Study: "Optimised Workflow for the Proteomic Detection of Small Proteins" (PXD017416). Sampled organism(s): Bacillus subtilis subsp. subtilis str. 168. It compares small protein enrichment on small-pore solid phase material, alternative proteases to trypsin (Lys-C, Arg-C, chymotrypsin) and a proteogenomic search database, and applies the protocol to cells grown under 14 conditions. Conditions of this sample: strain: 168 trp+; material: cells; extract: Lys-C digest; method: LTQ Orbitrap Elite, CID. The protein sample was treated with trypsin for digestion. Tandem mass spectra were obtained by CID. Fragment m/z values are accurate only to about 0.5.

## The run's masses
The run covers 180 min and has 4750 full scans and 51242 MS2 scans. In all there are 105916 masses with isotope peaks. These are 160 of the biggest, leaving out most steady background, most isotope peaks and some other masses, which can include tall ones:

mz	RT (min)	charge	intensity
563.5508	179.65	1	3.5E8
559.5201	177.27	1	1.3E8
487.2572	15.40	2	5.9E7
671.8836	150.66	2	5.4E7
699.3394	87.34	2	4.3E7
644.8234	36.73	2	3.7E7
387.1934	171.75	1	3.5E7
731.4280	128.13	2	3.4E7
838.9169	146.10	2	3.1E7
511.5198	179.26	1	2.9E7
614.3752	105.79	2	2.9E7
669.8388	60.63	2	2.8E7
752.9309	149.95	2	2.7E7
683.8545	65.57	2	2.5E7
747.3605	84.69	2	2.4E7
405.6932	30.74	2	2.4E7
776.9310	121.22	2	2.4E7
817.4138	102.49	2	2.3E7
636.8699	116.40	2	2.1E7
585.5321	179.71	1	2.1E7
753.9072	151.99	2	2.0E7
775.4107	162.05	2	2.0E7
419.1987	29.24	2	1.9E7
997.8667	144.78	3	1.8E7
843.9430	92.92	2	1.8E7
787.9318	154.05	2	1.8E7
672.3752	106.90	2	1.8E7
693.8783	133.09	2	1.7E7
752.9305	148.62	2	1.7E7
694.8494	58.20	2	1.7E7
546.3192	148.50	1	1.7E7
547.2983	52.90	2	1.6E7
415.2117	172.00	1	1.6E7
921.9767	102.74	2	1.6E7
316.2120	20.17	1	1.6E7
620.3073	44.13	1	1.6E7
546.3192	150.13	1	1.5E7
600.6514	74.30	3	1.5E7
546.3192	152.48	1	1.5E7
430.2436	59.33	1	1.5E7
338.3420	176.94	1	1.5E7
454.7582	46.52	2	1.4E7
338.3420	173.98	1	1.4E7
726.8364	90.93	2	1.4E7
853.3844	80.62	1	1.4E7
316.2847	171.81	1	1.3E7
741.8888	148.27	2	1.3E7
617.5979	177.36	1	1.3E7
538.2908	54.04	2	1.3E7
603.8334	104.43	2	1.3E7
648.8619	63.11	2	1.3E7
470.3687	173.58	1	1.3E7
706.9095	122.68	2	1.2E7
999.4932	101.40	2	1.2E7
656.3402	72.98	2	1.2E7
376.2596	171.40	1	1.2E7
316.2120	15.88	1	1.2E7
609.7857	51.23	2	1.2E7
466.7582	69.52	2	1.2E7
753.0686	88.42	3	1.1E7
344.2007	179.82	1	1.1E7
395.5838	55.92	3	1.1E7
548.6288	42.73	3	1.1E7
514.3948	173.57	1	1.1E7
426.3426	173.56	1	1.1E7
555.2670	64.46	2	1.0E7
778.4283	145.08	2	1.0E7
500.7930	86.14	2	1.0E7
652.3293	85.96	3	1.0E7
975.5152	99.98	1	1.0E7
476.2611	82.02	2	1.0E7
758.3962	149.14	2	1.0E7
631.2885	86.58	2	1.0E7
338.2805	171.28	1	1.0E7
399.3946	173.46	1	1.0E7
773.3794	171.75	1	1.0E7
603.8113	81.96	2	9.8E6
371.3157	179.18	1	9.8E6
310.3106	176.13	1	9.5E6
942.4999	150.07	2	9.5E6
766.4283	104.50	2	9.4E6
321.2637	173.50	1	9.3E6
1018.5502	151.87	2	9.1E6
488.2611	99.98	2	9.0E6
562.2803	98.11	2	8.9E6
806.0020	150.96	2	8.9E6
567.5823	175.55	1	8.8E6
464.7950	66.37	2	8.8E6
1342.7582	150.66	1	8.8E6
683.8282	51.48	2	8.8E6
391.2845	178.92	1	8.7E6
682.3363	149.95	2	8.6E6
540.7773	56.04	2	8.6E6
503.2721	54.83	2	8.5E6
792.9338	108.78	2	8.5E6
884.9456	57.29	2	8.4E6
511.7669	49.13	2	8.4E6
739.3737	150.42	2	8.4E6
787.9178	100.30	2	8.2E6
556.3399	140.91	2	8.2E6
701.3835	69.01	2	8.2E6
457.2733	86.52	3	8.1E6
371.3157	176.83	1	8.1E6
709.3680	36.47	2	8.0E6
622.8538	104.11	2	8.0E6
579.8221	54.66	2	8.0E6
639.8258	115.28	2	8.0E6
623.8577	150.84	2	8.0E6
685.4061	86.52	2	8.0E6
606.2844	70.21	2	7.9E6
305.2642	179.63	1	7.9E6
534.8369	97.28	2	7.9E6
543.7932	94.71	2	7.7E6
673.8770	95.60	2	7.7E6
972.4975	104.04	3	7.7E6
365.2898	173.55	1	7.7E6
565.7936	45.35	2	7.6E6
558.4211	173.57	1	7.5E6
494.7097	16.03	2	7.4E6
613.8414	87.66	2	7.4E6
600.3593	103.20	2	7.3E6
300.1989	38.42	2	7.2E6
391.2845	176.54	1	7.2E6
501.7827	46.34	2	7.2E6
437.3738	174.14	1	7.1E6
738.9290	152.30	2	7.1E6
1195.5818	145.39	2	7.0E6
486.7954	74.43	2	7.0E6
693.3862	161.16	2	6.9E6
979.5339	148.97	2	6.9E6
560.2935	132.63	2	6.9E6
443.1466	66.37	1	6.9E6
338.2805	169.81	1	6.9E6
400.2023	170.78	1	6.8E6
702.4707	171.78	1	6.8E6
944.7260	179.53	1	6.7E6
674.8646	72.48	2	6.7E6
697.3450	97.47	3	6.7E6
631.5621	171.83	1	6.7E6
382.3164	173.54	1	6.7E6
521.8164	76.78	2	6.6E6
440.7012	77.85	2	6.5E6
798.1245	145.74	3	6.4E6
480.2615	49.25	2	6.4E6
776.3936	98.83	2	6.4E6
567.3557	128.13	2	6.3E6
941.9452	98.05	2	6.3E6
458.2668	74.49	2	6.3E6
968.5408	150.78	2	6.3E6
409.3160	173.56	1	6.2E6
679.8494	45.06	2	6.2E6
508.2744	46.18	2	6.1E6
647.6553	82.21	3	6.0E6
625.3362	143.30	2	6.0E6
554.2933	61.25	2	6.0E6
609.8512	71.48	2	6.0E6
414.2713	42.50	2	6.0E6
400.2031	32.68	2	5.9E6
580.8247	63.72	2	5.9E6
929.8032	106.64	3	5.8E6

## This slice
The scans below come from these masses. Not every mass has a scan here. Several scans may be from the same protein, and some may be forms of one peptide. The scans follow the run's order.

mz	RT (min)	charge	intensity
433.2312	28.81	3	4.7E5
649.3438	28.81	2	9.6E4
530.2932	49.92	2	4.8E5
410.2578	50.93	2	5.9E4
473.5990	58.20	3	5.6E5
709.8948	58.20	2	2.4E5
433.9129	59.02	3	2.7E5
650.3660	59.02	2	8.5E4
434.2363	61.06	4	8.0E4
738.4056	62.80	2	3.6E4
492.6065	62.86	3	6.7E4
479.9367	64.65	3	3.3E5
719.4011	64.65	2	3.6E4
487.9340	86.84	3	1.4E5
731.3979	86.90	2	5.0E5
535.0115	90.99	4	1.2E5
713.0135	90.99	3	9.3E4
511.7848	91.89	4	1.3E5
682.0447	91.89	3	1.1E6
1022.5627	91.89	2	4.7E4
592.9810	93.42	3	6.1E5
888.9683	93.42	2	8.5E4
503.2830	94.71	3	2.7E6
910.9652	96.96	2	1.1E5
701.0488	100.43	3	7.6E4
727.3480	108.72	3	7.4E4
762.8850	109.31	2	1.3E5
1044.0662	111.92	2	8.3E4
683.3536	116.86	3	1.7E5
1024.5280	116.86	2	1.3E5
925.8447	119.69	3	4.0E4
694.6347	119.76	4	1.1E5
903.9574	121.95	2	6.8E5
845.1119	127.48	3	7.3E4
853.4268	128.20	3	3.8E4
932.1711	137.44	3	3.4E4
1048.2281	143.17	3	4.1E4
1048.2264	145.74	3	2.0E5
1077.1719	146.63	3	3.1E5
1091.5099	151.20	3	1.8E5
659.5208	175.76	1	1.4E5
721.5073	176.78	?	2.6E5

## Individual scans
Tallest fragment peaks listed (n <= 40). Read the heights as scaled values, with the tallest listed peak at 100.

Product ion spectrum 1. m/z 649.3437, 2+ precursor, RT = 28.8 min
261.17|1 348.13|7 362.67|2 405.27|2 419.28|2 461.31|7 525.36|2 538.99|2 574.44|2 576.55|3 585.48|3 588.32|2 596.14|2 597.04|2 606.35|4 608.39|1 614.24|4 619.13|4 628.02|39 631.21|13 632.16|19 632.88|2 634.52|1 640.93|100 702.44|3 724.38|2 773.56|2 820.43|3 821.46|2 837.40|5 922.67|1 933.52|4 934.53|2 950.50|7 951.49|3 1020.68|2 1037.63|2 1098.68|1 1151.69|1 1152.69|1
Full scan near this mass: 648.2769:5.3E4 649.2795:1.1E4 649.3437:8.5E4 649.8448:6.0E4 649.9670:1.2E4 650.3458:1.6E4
Possible identities:
1) [+43.0058]-RMGHAGAIISGGK - 80%
Identified fragments: 261.17 is y3, 348.13 is y4, 362.67 is b7^2, 419.28 is b8^2, 461.31 is y5, 574.44 is y6, 596.14 is b5, 702.44 is y8, 724.38 is b7, 773.56 is y9, 820.43 is b8-17, 821.46 is b8-17 isotope, 837.40 is b8, 933.52 is b9-17, 934.53 is b9-17 isotope

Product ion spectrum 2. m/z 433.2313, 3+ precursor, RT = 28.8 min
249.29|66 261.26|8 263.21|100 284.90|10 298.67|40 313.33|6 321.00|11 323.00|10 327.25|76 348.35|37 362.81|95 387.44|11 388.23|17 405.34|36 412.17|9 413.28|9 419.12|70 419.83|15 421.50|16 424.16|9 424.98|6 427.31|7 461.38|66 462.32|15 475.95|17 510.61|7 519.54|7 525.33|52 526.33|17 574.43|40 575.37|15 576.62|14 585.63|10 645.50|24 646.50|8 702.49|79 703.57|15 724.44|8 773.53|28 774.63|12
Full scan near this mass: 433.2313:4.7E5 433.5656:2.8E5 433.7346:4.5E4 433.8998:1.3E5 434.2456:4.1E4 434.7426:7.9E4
Possible identities:
1) [+43.0058]-RMGHAGAIISGGK - 80%
Identified fragments: 261.26 is y3, 263.21 is b4^2, 298.67 is b5^2, 313.33 is b2-18, 327.25 is b6^2, 348.35 is y4, 362.81 is b7^2, 387.44 is y9^2, 388.23 is b3, 419.12 is b8^2, 427.31 is precursor-18^3, 461.38 is y5, 462.32 is y5 isotope, 475.95 is b9^2, 519.54 is b10^2, 525.33 is b4, 526.33 is b4 isotope, 574.43 is y6, 575.37 is y6 isotope, 576.62 is b12^2, 645.50 is y7, 646.50 is y7 isotope, 702.49 is y8, 703.57 is y8 isotope, 724.44 is b7, 773.53 is y9, 774.63 is y9 isotope

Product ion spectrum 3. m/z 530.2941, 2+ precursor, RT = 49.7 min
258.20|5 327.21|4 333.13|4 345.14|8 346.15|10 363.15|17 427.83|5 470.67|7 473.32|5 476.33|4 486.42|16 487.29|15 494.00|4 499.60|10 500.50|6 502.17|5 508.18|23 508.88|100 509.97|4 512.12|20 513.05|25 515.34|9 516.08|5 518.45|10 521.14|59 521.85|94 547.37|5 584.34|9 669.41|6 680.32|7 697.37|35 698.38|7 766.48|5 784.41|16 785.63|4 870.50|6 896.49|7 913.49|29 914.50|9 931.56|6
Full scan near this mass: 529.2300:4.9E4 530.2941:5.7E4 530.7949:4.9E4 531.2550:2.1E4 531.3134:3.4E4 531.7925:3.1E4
Possible identities:
1) [+43.0058]-ALREAISEK - 85%
Identified fragments: 258.20 is y2-18, 345.14 is y3-18, 346.15 is y3-17, 363.15 is y3, 473.32 is y8^2, 476.33 is y4, 521.14 is precursor-18^2, 547.37 is y5, 584.34 is b5, 669.41 is a6, 680.32 is b6-17, 697.37 is b6, 698.38 is b6 isotope, 766.48 is b7-18, 784.41 is b7, 896.49 is b8-17, 913.49 is b8, 914.50 is b8 isotope

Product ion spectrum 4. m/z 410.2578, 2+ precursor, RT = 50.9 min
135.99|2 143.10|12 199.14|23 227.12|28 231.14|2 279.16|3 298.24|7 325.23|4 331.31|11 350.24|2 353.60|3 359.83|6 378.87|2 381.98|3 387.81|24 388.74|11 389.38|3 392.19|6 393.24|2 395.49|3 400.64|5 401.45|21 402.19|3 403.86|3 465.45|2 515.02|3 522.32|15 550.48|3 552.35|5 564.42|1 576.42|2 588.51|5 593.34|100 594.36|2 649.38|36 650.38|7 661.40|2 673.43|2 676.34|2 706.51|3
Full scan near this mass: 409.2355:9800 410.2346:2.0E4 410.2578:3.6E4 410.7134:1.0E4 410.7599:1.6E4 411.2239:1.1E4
Possible identities:
1) LLAGFK[+43.0058]K - 90%
Identified fragments: 199.14 is a2, 227.12 is b2, 298.24 is b3, 401.45 is precursor-18^2, 522.32 is y4, 576.42 is y5-17, 593.34 is y5, 594.36 is y5 isotope, 673.43 is b6, 706.51 is y6

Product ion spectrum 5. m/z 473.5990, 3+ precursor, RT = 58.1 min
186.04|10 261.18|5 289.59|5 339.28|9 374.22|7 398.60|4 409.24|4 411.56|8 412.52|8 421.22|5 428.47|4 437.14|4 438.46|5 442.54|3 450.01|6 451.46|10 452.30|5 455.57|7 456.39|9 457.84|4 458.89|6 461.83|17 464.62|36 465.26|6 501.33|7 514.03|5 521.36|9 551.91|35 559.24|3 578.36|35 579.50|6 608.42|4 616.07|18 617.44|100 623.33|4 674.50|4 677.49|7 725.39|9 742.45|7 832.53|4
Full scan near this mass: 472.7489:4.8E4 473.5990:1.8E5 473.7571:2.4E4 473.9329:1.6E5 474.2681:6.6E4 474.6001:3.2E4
Possible identities:
1) ANMTKPVVGFIGGK - 99%
Identified fragments: 186.04 is b2, 261.18 is y3, 339.28 is y7^2, 374.22 is y4, 421.22 is b8^2, 501.33 is y10^2, 521.36 is y5, 551.91 is y11^2, 578.36 is y6, 579.50 is y6 isotope, 617.44 is y12^2, 674.50 is y13^2, 677.49 is y7, 725.39 is b7-17, 742.45 is b7

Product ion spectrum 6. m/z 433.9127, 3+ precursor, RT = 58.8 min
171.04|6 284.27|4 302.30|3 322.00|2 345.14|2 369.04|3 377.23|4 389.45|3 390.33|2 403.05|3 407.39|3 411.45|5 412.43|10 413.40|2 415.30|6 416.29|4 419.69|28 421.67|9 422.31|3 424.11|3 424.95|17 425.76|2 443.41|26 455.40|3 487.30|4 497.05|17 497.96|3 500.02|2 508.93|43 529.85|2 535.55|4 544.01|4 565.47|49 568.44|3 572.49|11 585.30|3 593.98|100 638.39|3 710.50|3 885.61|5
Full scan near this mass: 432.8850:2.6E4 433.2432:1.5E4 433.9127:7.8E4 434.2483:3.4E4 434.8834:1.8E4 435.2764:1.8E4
Possible identities:
1) IGIMPGYIHK[+43.0058]K - 65%
2) IGIMPGYIHKK[+43.0058] - 20%
Localization is not certain.
Identified fragments, taking the likeliest candidate: 171.04 is b2, 284.27 is b3, 415.30 is b4, 443.41 is y7^2, 455.40 is y3, 508.93 is y8^2, 565.47 is y9^2, 568.44 is y4, 593.98 is y10^2, 885.61 is y7

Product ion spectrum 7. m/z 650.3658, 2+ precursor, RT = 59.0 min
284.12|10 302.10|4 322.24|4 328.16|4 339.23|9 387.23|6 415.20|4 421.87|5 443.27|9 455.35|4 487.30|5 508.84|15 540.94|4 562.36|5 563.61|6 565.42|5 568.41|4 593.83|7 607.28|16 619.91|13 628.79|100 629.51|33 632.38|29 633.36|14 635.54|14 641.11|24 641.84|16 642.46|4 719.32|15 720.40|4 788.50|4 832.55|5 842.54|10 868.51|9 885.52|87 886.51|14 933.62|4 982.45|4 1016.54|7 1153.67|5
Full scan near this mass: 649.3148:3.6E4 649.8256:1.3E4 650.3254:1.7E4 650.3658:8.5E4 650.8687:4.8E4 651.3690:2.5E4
Possible identities:
1) IGIMPGYIHK[+43.0058]K - 90%
Identified fragments: 284.12 is b3, 387.23 is a4, 415.20 is b4, 443.27 is y7^2, 455.35 is y3, 508.84 is y8^2, 565.42 is y9^2, 568.41 is y4, 593.83 is y10^2, 788.50 is y6, 868.51 is y7-17, 885.52 is y7, 886.51 is y7 isotope, 982.45 is b9, 1016.54 is y8, 1153.67 is b10

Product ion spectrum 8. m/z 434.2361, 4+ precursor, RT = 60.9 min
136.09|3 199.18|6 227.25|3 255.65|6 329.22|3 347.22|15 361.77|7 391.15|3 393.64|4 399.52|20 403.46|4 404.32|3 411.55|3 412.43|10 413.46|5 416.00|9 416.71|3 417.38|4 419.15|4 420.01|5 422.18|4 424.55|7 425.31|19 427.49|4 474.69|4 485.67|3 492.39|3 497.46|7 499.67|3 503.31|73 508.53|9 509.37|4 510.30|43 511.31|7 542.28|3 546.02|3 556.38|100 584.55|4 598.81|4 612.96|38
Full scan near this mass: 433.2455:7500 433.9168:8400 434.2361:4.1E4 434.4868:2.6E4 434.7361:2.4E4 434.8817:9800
Possible identities:
1) LIPRTHDDYIYSLK - 99%
Identified fragments: 136.09 is imm Y, 199.18 is a2, 227.25 is b2, 329.22 is y3-18, 347.22 is y3, 417.38 is b7^2, 503.31 is y12^3, 508.53 is y8^2, 510.30 is y4, 511.31 is y4 isotope, 556.38 is b9^2, 612.96 is b10^2

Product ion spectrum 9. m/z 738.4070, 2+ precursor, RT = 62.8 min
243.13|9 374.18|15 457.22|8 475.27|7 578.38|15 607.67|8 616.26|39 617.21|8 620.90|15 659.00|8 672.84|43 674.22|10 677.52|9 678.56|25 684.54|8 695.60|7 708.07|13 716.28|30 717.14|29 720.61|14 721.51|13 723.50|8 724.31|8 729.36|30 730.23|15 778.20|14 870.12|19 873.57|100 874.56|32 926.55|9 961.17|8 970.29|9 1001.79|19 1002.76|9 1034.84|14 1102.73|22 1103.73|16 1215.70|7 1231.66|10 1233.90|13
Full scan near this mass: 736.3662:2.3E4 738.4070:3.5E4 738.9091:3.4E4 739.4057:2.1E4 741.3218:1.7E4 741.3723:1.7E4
Compared with scan 5, the neutral mass is about 57.02 Da heavier. The peaks in common include that scan's y6 and y7. Moved by the same mass: scan 5's b2 to 243.13.
Possible identities:
1) [+57.0215]-ANMTKPVVGFIGGK - 85%
Identified fragments: 243.13 is b2, 374.18 is b3 or y4, 457.22 is b4-18, 475.27 is b4, 578.38 is y6, 677.52 is y7, 729.36 is precursor-18^2, 873.57 is y9, 874.56 is y9 isotope, 1001.79 is y10, 1002.76 is y10 isotope, 1102.73 is y11 or b10, 1233.90 is y12

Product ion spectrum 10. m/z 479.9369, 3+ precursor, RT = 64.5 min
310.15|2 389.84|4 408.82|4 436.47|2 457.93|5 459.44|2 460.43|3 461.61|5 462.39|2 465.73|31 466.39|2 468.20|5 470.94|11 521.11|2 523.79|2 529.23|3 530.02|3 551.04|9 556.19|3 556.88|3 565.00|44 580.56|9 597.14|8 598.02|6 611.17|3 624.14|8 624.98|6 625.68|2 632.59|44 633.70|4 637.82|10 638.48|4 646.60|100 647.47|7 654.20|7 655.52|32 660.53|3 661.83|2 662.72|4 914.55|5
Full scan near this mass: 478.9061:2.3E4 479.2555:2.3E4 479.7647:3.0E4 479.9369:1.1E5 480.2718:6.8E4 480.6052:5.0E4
Possible identities:
1) [+43.0058]-AFLRERGLAAYK - 85%
Identified fragments: 310.15 is y2, 389.84 is y7^2, 408.82 is b6^2, 565.00 is b10^2, 637.82 is b11-17^2 or b11-18^2, 646.60 is b11^2, 660.53 is b5

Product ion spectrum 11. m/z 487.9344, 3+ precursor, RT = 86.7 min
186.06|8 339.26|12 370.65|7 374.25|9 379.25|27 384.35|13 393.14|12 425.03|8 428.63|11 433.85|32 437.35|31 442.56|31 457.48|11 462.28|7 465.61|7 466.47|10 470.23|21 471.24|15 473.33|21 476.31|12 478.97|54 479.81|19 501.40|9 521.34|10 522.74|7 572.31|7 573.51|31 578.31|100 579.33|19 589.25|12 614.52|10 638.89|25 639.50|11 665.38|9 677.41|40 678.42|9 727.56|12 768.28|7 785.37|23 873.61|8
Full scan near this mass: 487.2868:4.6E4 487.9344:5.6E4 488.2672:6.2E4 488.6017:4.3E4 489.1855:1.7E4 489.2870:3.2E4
Against scan 9, this peptide measures about 14.02 Da lighter. The peaks in common include that scan's y6, y7 and y9.
Possible identities:
1) ANMTK[+43.0058]PVVGFIGGK - 85%
Identified fragments: 339.26 is y7^2, 374.25 is y4, 384.35 is b7-18^2, 393.14 is b7^2, 433.85 is b8-18^2, 437.35 is y9^2, 442.56 is b8^2, 462.28 is b9-18^2, 521.34 is y5, 522.74 is y10^2, 572.31 is b5-17, 573.51 is y11^2, 578.31 is y6, 579.33 is y6 isotope, 589.25 is b5, 638.89 is y12^2, 677.41 is y7, 678.42 is y7 isotope, 768.28 is b7-17, 785.37 is b7, 873.61 is y9

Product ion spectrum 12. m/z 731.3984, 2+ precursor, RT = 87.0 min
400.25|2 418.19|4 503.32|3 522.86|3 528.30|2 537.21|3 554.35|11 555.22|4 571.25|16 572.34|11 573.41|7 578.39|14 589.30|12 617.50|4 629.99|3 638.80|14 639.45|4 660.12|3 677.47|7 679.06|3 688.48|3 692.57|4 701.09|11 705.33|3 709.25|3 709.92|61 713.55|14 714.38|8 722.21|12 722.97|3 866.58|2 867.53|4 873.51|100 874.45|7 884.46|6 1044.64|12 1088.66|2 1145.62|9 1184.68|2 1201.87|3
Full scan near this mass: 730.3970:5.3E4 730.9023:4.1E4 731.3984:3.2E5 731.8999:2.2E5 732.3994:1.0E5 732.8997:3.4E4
The same neutral mass as scan 11, in a different charge state and at about the same time. The peaks in common include that scan's b5, y6, y7, y9, y10^2 and y12^2.
Possible identities:
1) ANMTK[+43.0058]PVVGFIGGK - 90%
Identified fragments: 400.25 is b4-18, 418.19 is b4, 503.32 is y5-18, 522.86 is y10^2, 571.25 is b5-18, 578.39 is y6, 589.30 is b5, 638.80 is y12^2, 677.47 is y7, 722.21 is precursor-18^2, 866.58 is b8-18, 867.53 is b8-17, 873.51 is y9, 874.45 is y9 isotope, 884.46 is b8, 1044.64 is y10, 1088.66 is b10, 1145.62 is y11, 1184.68 is b11-17

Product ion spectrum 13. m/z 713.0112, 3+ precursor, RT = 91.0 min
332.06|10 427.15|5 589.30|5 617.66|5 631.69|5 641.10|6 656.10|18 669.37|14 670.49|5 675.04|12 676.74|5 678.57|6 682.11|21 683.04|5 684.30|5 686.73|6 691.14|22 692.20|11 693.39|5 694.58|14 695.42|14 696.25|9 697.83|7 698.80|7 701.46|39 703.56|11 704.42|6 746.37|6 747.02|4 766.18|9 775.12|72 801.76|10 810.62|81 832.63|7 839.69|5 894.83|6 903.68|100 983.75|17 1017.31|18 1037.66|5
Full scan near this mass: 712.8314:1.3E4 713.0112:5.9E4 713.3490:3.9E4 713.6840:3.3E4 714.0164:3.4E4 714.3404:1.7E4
Possible identities:
1) NGC[+57.0215]WAGETFGDLLRDRAAK - 85%
Identified fragments: 332.06 is b3, 631.69 is y11^2, 656.10 is y17^3, 675.04 is y18^3, 682.11 is y12^2, 746.37 is y13^2, 766.18 is y14-18^2, 775.12 is y14^2, 810.62 is y15^2, 903.68 is y16^2, 983.75 is y17^2

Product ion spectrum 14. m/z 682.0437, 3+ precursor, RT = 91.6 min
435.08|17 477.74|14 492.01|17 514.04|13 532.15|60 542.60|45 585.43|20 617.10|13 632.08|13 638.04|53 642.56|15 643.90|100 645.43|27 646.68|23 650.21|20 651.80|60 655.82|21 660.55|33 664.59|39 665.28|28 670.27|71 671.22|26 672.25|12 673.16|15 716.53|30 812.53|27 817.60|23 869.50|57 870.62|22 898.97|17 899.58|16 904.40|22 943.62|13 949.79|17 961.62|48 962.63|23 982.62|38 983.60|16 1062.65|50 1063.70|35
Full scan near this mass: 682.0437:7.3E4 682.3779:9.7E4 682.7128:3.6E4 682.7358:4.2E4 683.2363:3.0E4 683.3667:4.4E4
Possible identities:
1) DTRVIVQGITGSTALFHTK - 99%
Identified fragments: 492.01 is b9^2, 532.15 is y10^2 or y4, 542.60 is b10^2, 585.43 is b5, 617.10 is y12^2, 643.90 is y18^3, 645.43 is y5, 665.28 is b13^2, 716.53 is y6, 812.53 is b7, 817.60 is y7, 869.50 is b8, 870.62 is b8 isotope, 898.97 is b17^2, 904.40 is y8, 949.79 is b18^2, 961.62 is y9, 962.63 is y9 isotope, 982.62 is b9, 983.60 is b9 isotope, 1062.65 is y10, 1063.70 is y10 isotope

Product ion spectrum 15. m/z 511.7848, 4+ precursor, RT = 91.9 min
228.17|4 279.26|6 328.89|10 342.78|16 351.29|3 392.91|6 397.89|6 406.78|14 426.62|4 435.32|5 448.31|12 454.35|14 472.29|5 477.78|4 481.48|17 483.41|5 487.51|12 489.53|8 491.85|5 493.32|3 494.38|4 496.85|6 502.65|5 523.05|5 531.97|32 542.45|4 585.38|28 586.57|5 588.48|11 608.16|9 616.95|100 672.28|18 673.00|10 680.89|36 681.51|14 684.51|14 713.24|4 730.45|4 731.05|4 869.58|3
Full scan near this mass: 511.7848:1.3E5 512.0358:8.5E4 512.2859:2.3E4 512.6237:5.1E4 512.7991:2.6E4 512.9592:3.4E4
The same neutral mass as scan 14, in a different charge state and at about the same time. Recurring here: scan 14's b5, b8, b9^2, b10^2 and y12^2.
Possible identities:
1) DTRVIVQGITGSTALFHTK - 90%
Identified fragments: 342.78 is b6^2, 406.78 is b7^2, 435.32 is b8^2, 454.35 is b4-18 or y13^3, 472.29 is b4, 481.48 is y9^2, 487.51 is y14^3, 491.85 is b9^2, 531.97 is y10^2, 542.45 is b10^2, 585.38 is b5, 586.57 is b5 isotope, 588.48 is y11^2, 616.95 is y12^2, 680.89 is y13^2, 684.51 is b6, 730.45 is y14^2, 869.58 is b8

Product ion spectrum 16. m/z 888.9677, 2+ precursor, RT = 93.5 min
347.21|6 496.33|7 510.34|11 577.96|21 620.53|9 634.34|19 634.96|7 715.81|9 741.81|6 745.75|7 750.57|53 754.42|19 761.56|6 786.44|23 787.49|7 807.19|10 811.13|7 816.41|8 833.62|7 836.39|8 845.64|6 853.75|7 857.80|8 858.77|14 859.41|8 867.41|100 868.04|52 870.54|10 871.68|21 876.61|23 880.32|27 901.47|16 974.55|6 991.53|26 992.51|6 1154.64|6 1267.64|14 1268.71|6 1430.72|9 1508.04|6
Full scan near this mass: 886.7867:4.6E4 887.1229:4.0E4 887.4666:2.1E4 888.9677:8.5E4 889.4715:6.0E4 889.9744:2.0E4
Relative to scan 8, the neutral mass is about 43.01 Da heavier. The peaks in common include scan 8's y3 and y4. Moved by the same mass, divided by the ion's charge: that scan's b10^2 to 634.34.
Possible identities:
1) [+43.0058]-LIPRTHDDYIYSLK - 85%
Identified fragments: 347.21 is y3, 496.33 is b8^2, 510.34 is y4, 634.34 is b10^2, 715.81 is b11^2, 750.57 is b12-18^2, 754.42 is y12^2, 761.56 is b6, 786.44 is y6, 787.49 is y6 isotope, 811.13 is y13^2, 859.41 is b7-17, 876.61 is b7, 880.32 is precursor-18^2, 901.47 is y7, 974.55 is b8-17, 991.53 is b8, 992.51 is b8 isotope, 1154.64 is b9, 1267.64 is b10, 1268.71 is b10 isotope, 1430.72 is b11

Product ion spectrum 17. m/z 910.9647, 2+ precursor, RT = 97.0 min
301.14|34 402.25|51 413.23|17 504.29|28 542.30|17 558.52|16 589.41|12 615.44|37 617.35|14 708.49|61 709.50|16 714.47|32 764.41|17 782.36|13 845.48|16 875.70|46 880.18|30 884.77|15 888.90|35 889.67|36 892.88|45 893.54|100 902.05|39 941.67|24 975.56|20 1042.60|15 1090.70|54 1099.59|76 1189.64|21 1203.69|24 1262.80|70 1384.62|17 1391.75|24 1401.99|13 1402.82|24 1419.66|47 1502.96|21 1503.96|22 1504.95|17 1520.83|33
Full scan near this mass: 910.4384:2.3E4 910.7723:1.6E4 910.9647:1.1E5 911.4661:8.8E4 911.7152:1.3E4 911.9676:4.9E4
Possible identities:
1) [+57.0215]-QMLEYGTNIVGGVTPGK - 50%
Identified fragments: 301.14 is y3, 402.25 is y4 or a3, 413.23 is b3-17, 542.30 is b4-17, 558.52 is y6, 615.44 is y7, 714.47 is y8, 880.18 is b7, 902.05 is precursor-18^2, 941.67 is y10, 1042.60 is y11, 1099.59 is y12, 1189.64 is b10-17, 1262.80 is y13, 1391.75 is y14, 1402.82 is b13-17, 1419.66 is b13, 1502.96 is b14-18, 1520.83 is b14

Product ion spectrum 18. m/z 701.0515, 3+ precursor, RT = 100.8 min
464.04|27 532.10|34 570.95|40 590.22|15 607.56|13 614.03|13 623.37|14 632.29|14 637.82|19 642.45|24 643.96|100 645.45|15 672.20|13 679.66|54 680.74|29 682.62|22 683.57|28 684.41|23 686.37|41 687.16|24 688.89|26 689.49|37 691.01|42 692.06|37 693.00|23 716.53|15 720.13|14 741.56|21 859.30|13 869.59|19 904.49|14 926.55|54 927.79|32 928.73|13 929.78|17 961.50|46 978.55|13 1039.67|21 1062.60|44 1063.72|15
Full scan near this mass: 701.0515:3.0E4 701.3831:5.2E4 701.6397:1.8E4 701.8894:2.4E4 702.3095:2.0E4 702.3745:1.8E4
Possible identities:
1) [+57.0215]-DTRVIVQGITGSTALFHTK - 45%
Identified fragments: 464.04 is b8^2, 532.10 is y10^2, 570.95 is b10^2, 642.45 is b5, 643.96 is y18^3, 645.45 is y5, 716.53 is y6, 720.13 is b14-18^2, 741.56 is b6, 859.30 is b16^2, 869.59 is b7, 904.49 is y8, 926.55 is b8, 961.50 is y9, 1039.67 is b9, 1062.60 is y10, 1063.72 is y10 isotope

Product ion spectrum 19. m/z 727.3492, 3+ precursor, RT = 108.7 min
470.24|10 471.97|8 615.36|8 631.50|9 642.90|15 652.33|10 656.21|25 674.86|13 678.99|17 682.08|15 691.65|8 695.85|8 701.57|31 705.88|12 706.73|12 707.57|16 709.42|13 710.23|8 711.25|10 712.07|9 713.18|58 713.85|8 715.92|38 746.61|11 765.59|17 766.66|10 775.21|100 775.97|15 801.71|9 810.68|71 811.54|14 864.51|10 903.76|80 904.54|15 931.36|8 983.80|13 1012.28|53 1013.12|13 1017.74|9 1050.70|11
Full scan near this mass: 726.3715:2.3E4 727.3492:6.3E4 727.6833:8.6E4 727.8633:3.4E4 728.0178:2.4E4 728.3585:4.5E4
Relative to scan 13, this peptide measures about 43.01 Da heavier. Shared peaks include that scan's y12^2, y13^2, y14^2, y15^2, y16^2, y17^2 and y17^3.
Possible identities:
1) [+43.0058]-NGC[+57.0215]WAGETFGDLLRDRAAK - 75%
Identified fragments: 471.97 is y8^2, 631.50 is y11^2 or b16^3, 656.21 is y17^3, 678.99 is b18^3, 682.08 is y12^2, 746.61 is y13^2, 775.21 is y14^2, 810.68 is y15^2, 903.76 is y16^2, 983.80 is y17^2, 1012.28 is y18^2, 1017.74 is b18^2

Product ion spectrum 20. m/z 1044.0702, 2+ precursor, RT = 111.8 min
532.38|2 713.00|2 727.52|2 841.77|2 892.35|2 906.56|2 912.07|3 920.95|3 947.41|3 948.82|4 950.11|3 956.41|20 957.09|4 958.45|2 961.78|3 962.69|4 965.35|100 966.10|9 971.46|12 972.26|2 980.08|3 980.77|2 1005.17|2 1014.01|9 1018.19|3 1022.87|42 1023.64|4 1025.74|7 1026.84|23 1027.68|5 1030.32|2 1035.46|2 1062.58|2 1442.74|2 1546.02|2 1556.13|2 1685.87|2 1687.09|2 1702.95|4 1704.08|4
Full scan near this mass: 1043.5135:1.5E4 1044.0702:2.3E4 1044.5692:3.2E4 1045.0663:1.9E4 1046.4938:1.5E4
Compared with scan 14, this peptide measures about 43.02 Da heavier. Shared peaks include scan 14's y9 and y10. Shifted by that mass, divided by the ion's charge: scan 14's b9 to 1025.74, b18^2 to 971.46.
Possible identities:
1) [+43.0058]-DTRVIVQGITGSTALFHTK - 75%
Identified fragments: 532.38 is y4, 727.52 is b6, 956.41 is y18-18^2, 961.78 is y9, 965.35 is y18^2, 971.46 is b18^2, 1025.74 is b9, 1062.58 is y10, 1685.87 is b16-17, 1702.95 is b16, 1704.08 is b16 isotope

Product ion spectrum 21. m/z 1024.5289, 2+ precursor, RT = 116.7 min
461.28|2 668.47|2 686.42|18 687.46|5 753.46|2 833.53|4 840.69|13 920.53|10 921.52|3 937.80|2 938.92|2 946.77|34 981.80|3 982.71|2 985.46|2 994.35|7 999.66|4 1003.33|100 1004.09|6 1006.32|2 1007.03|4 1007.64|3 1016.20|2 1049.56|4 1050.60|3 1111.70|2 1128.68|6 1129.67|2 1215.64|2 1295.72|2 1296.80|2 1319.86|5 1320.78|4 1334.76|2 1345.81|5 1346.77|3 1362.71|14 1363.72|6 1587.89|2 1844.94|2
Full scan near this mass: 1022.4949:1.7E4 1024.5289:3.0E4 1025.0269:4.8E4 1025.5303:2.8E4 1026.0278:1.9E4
Possible identities:
1) [+43.0058]-IPDRVEFVESFPQTGVGK - 85%
Identified fragments: 461.28 is y5, 668.47 is y7-18, 686.42 is y7, 687.46 is y7 isotope, 753.46 is b6, 833.53 is y8, 840.69 is y15^2, 920.53 is y9, 921.52 is y9 isotope, 946.77 is y17^2, 999.66 is b8, 1049.56 is y10, 1050.60 is y10 isotope, 1111.70 is b9-17, 1128.68 is b9, 1129.67 is b9 isotope, 1215.64 is b10, 1295.72 is y12, 1296.80 is y12 isotope, 1334.76 is a11, 1345.81 is b11-17, 1346.77 is b11-17 isotope, 1362.71 is b11, 1363.72 is b11 isotope, 1587.89 is b13, 1844.94 is b16

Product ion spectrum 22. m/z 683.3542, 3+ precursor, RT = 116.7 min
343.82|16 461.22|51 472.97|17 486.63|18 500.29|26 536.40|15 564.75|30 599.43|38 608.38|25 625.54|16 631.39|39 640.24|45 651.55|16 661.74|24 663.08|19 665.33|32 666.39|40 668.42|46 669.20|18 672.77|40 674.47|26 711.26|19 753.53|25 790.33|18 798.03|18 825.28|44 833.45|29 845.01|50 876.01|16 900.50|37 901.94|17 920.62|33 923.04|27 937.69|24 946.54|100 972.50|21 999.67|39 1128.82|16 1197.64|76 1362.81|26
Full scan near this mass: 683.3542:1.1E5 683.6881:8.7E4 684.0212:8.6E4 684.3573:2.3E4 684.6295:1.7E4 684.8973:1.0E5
The same neutral mass as scan 21, at another charge and at about the same time. The peaks in common include that scan's b6, b8, b9, b11, y8, y9 and y17^2.
Possible identities:
1) [+43.0058]-IPDRVEFVESFPQTGVGK - 90%
Identified fragments: 343.82 is y7^2, 461.22 is y9^2 or y5, 500.29 is b8^2, 564.75 is b9^2, 599.43 is y16^3 or b10-18^2, 608.38 is b10^2, 753.53 is b6, 833.45 is y8, 845.01 is b14^2, 900.50 is b7, 920.62 is y9, 923.04 is b16^2, 937.69 is y17-18^2, 946.54 is y17^2, 999.67 is b8, 1128.82 is b9, 1362.81 is b11

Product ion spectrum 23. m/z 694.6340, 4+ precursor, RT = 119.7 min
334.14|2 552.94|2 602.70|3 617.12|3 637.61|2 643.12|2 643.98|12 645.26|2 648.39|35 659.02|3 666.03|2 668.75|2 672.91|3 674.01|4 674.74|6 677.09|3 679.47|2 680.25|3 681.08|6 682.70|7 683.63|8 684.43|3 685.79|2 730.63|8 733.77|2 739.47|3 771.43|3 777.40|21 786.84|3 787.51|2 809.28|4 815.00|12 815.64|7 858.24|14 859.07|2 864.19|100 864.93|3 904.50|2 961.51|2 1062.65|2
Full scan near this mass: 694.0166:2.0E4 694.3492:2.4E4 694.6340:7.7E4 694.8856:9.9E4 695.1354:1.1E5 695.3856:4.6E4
Possible identities:
1) SVFINK[+43.0058]DTRVIVQGITGSTALFHTK - 45%
2) [+43.0058]-SVFINKDTRVIVQGITGSTALFHTK - 35%
Localization is not certain.
Identified fragments, taking the likeliest candidate: 334.14 is b3, 617.12 is y12^2, 643.98 is y18^3, 659.02 is b11^2, 681.08 is y13^2, 730.63 is y14^2, 777.40 is y21^3, 786.84 is y15^2, 815.00 is y22^3, 864.19 is y23^3, 904.50 is y8, 1062.65 is y10

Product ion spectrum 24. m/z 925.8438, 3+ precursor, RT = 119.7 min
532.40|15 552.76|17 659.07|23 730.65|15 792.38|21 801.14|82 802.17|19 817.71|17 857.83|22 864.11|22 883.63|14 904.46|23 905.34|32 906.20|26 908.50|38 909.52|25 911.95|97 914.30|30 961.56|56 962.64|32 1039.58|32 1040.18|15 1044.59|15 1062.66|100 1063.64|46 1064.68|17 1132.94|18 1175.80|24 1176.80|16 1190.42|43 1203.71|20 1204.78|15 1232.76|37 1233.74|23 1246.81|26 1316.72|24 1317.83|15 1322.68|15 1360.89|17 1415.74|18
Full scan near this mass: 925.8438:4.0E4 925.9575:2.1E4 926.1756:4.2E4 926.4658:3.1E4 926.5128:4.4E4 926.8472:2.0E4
Relative to scan 15, this peptide measures about 731.40 Da heavier. Shared peaks include that scan's y14^2. Moved by the same mass, divided by the ion's charge: that scan's b4 to 1203.71 (b10 here), b5 to 1316.72 (b11 here), b6 to 1415.74 (b12 here), b8^2 to 801.14 (b14^2 here), b9^2 to 857.83 (b15^2 here).
Possible identities:
1) [+43.0058]-SVFINKDTRVIVQGITGSTALFHTK - 75%
2) SVFINK[+43.0058]DTRVIVQGITGSTALFHTK - 10%
Localization is not certain.
Identified fragments, taking the likeliest candidate: 532.40 is y4, 659.07 is b11^2, 730.65 is y14^2, 801.14 is b14^2, 857.83 is b15^2, 904.46 is y8, 908.50 is b16^2, 914.30 is y17^2, 961.56 is y9, 962.64 is y9 isotope, 1044.59 is y10-18, 1062.66 is y10, 1063.64 is y10 isotope, 1175.80 is y11, 1176.80 is y11 isotope, 1203.71 is b10, 1204.78 is b10 isotope, 1232.76 is y12, 1233.74 is y12 isotope, 1316.72 is b11, 1317.83 is b11 isotope, 1360.89 is y13, 1415.74 is b12

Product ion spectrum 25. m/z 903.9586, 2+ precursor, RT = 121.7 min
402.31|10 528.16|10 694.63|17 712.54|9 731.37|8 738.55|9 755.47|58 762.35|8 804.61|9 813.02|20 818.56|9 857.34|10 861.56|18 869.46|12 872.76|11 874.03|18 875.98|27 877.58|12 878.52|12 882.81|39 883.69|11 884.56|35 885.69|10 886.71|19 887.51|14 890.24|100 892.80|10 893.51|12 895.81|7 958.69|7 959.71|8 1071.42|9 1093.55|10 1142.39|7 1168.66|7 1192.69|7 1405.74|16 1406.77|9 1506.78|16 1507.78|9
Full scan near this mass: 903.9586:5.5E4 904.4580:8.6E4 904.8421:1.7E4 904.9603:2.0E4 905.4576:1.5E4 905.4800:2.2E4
Possible identities:
1) [+43.0058]-QMLEYGTNIVGGVTPGK - 40%
Identified fragments: 402.31 is y4, 528.16 is b4-17, 818.56 is y16^2, 895.81 is precursor-17^2, 1093.55 is b9, 1192.69 is b10, 1405.74 is b13, 1406.77 is b13 isotope, 1506.78 is b14, 1507.78 is b14 isotope

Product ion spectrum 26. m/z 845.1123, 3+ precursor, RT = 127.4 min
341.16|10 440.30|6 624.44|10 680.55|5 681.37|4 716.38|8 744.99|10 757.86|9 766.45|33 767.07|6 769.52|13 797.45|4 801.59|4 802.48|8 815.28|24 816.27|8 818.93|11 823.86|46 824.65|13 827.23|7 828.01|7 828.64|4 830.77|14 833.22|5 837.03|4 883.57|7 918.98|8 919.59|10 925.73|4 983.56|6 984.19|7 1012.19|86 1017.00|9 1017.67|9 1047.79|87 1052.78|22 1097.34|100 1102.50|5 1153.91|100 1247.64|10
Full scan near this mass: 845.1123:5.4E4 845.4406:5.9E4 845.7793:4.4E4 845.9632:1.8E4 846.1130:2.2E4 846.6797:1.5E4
Possible identities:
1) NIIVAGEAEEFLPLEDLHAEPVK - 90%
Identified fragments: 341.16 is b3, 440.30 is b4, 624.44 is y11^2, 769.52 is y21^3, 818.93 is y14^2, 883.57 is y15^2, 983.56 is y17^2, 1012.19 is y18^2, 1047.79 is y19^2, 1097.34 is y20^2, 1153.91 is y21^2, 1247.64 is y11

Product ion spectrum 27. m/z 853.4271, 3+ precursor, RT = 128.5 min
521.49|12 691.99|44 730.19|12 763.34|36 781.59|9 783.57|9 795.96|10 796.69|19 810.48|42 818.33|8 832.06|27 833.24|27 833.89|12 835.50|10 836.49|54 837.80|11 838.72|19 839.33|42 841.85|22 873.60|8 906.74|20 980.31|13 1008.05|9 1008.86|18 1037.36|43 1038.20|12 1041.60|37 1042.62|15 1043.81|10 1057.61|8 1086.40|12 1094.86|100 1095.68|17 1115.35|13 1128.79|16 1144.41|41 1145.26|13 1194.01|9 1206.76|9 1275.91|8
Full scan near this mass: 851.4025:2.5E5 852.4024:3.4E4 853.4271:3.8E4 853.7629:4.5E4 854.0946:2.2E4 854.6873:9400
Possible identities:
1) [+43.0058]-EVVDGGFHINTAFSPAHLYELAK - 80%
Identified fragments: 521.49 is y9^2 or y14^3, 691.99 is y19^3, 763.34 is y21^3, 781.59 is y14^2, 837.80 is y15^2, 873.60 is y7, 906.74 is y16^2, 980.31 is y17^2, 1008.86 is y18^2, 1037.36 is y19^2, 1041.60 is y9, 1042.62 is y9 isotope, 1094.86 is y20^2, 1128.79 is y10, 1144.41 is y21^2, 1194.01 is y22^2, 1206.76 is b22^2

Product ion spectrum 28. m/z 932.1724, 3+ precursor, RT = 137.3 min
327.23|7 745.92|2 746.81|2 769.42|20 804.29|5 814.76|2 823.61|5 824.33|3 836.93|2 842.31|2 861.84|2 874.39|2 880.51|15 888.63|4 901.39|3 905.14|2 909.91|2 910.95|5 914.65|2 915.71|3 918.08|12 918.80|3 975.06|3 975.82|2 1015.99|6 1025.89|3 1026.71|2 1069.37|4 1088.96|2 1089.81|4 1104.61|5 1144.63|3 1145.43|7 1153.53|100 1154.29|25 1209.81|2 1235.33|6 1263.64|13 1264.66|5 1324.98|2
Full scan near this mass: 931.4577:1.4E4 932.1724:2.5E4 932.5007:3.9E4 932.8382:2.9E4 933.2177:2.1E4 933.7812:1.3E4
Possible identities:
1) [+43.0058]-LLGYPASTNLDDYVLPRGYRLLNK - 85%
Identified fragments: 327.23 is b3, 746.81 is y12^2, 769.42 is y20^3, 804.29 is y13^2, 823.61 is y21^3, 880.51 is y23^3, 888.63 is b16^2, 918.08 is y15^2, 975.06 is y16^2, 1025.89 is y17^2, 1069.37 is y18^2, 1104.61 is y19^2, 1153.53 is y20^2, 1263.64 is y22^2

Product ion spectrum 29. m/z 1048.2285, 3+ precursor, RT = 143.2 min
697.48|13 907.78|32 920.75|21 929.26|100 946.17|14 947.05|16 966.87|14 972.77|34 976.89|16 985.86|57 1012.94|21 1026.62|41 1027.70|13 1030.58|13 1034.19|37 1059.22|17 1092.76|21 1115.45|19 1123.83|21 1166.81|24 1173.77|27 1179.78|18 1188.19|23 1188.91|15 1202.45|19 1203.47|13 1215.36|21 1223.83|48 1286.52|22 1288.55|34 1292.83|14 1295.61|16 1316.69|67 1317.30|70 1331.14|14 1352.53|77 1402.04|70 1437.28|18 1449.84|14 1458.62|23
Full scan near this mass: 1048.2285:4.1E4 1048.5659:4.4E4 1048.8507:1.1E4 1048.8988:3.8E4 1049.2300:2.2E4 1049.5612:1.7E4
Possible identities: no reliable match

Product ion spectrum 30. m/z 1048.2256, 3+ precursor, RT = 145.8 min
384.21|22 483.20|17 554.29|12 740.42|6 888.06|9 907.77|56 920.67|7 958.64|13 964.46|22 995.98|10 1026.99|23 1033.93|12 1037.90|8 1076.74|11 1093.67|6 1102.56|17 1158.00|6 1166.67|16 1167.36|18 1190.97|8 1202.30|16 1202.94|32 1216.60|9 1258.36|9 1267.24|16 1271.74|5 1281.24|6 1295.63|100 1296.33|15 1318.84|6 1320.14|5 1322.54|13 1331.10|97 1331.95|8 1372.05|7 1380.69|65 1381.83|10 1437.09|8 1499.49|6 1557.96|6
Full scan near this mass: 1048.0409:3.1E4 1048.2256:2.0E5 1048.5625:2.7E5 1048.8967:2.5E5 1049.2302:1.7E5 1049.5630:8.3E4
Possible identities:
1) [+43.0058]-NIIVAGEAEEFLPLEDLHAEPVKLPEVK - 40%
Identified fragments: 384.21 is b3, 483.20 is b4, 554.29 is b5, 740.42 is b7, 907.77 is y16^2, 920.67 is y25^3, 964.46 is y17^2, 995.98 is y27^3, 1037.90 is y18^2, 1102.56 is y19^2, 1202.30 is y21^2, 1216.60 is b11, 1295.63 is y23^2, 1331.10 is y24^2, 1380.69 is y25^2, 1437.09 is y26^2

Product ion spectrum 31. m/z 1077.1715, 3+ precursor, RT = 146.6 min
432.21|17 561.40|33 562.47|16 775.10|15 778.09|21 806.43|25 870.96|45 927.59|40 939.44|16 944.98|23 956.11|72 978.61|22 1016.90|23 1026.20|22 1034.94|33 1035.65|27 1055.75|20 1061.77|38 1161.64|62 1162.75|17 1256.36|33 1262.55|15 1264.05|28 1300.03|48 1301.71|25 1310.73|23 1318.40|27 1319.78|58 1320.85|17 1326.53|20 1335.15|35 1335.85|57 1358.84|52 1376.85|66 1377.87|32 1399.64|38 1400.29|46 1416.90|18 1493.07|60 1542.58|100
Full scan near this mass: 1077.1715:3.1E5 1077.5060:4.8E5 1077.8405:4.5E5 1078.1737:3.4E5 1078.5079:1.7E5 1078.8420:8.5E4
Possible identities:
1) AFNEDPDTHAVIMIGEIGGTAEEEAAEWVK - 99%
Identified fragments: 432.21 is y3, 561.40 is y4, 562.47 is y4 isotope, 778.09 is b14^2, 806.43 is b15^2, 870.96 is b16^2, 927.59 is b17^2, 956.11 is b18^2, 1016.90 is y19^2, 1026.20 is b20-18^2, 1034.94 is b20^2, 1061.77 is b21-18^2, 1161.64 is y10, 1162.75 is y10 isotope, 1262.55 is y11, 1264.05 is b24^2, 1300.03 is b25^2, 1301.71 is y12-18, 1310.73 is b12, 1318.40 is y25-18^2, 1319.78 is y12, 1320.85 is y12 isotope, 1335.15 is b26^2, 1376.85 is y13, 1377.87 is y13 isotope, 1399.64 is b27^2, 1493.07 is b28^2, 1542.58 is b29^2

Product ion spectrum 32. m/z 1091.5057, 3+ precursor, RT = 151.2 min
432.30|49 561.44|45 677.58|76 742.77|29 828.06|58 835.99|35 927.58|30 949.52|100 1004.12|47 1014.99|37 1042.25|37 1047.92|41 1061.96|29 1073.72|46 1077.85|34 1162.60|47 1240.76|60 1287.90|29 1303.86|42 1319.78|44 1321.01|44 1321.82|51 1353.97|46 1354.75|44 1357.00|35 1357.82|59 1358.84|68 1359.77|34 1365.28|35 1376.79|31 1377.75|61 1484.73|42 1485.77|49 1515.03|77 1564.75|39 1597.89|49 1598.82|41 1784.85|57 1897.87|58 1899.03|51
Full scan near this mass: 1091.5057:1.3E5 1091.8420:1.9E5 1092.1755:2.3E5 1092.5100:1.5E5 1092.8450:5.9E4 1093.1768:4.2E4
Possible identities:
1) [+43.0058]-AFNEDPDTHAVIMIGEIGGTAEEEAAEWVK - 30%
Identified fragments: 432.30 is y3, 561.44 is y4, 677.58 is b12^2, 742.77 is b13^2, 828.06 is b15^2, 1240.76 is b11, 1319.78 is y12, 1321.01 is b25^2, 1357.00 is b26^2, 1376.79 is y13, 1484.73 is b13, 1597.89 is b14, 1598.82 is b14 isotope

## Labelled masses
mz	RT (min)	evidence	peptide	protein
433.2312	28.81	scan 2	[+43.0058]-RMGHAGAIISGGK (uncertain)	sucD, if the peptide is right
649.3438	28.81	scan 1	[+43.0058]-RMGHAGAIISGGK (uncertain)	sucD, if the peptide is right
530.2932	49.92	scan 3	[+43.0058]-ALREAISEK	dhbE
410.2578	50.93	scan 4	LLAGFK[+43.0058]K	dhbE
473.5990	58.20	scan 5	ANMTKPVVGFIGGK	sucD
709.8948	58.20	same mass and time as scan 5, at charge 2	ANMTKPVVGFIGGK	sucD
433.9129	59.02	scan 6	IGIMPGYIHK[+43.0058]K (site uncertain)	sucD
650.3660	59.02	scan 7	IGIMPGYIHK[+43.0058]K	sucD
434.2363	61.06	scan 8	LIPRTHDDYIYSLK	dhbE
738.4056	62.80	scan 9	[+57.0215]-ANMTKPVVGFIGGK	sucD
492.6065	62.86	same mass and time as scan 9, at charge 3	[+57.0215]-ANMTKPVVGFIGGK	sucD
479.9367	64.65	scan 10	[+43.0058]-AFLRERGLAAYK	dhbE
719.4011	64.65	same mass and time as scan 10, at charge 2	[+43.0058]-AFLRERGLAAYK	dhbE
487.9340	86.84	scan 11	ANMTK[+43.0058]PVVGFIGGK	sucD
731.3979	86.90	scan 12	ANMTK[+43.0058]PVVGFIGGK	sucD
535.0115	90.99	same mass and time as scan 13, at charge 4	NGC[+57.0215]WAGETFGDLLRDRAAK	dhbE
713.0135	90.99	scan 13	NGC[+57.0215]WAGETFGDLLRDRAAK	dhbE
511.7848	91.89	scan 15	DTRVIVQGITGSTALFHTK	sucD
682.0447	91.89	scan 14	DTRVIVQGITGSTALFHTK	sucD
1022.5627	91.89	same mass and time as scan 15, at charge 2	DTRVIVQGITGSTALFHTK	sucD
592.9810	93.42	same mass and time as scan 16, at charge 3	[+43.0058]-LIPRTHDDYIYSLK	dhbE
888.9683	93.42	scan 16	[+43.0058]-LIPRTHDDYIYSLK	dhbE
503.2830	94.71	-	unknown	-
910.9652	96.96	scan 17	[+57.0215]-QMLEYGTNIVGGVTPGK (only a guess)	sucD, if the peptide is right
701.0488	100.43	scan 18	[+57.0215]-DTRVIVQGITGSTALFHTK (only a guess)	sucD, if the peptide is right
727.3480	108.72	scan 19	[+43.0058]-NGC[+57.0215]WAGETFGDLLRDRAAK (uncertain)	dhbE, if the peptide is right
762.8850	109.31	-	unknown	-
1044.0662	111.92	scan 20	[+43.0058]-DTRVIVQGITGSTALFHTK (uncertain)	sucD, if the peptide is right
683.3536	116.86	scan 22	[+43.0058]-IPDRVEFVESFPQTGVGK	dhbE
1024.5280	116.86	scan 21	[+43.0058]-IPDRVEFVESFPQTGVGK	dhbE
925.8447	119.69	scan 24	[+43.0058]-SVFINKDTRVIVQGITGSTALFHTK (site uncertain)	sucD
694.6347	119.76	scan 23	SVFINK[+43.0058]DTRVIVQGITGSTALFHTK (site uncertain)	sucD
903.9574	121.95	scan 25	[+43.0058]-QMLEYGTNIVGGVTPGK (only a guess)	sucD, if the peptide is right
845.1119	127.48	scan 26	NIIVAGEAEEFLPLEDLHAEPVK	dhbE
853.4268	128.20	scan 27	[+43.0058]-EVVDGGFHINTAFSPAHLYELAK (uncertain)	disA, if the peptide is right
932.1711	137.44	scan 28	[+43.0058]-LLGYPASTNLDDYVLPRGYRLLNK	disA
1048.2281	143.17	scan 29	unknown	-
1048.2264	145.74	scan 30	[+43.0058]-NIIVAGEAEEFLPLEDLHAEPVKLPEVK (only a guess)	dhbE, if the peptide is right
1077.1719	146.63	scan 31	AFNEDPDTHAVIMIGEIGGTAEEEAAEWVK	sucD
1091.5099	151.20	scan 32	[+43.0058]-AFNEDPDTHAVIMIGEIGGTAEEEAAEWVK (only a guess)	sucD, if the peptide is right
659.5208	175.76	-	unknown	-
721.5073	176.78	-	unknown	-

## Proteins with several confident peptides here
- Scans 3, 4, 8, 10, 13, 16, 21, 22 and 26: 7 peptides of 2,3-dihydroxybenzoate-AMP ligase (dhbE, P40871). These scans cover residues 19-37, 153-175, 199-212, 490-519 and 524-539 of its 539 residues. Scans 19 and 30 may belong here too.
- Scans 5, 6, 7, 9, 11, 12, 14, 15, 23, 24 and 31: 5 peptides of Succinate--CoA ligase [ADP-forming] subunit alpha (sucD, P80865). These scans cover residues 2-26, 135-145 and 194-237 of its 300 residues. Scans 1, 2, 17, 18, 20, 25 and 32 may belong here too.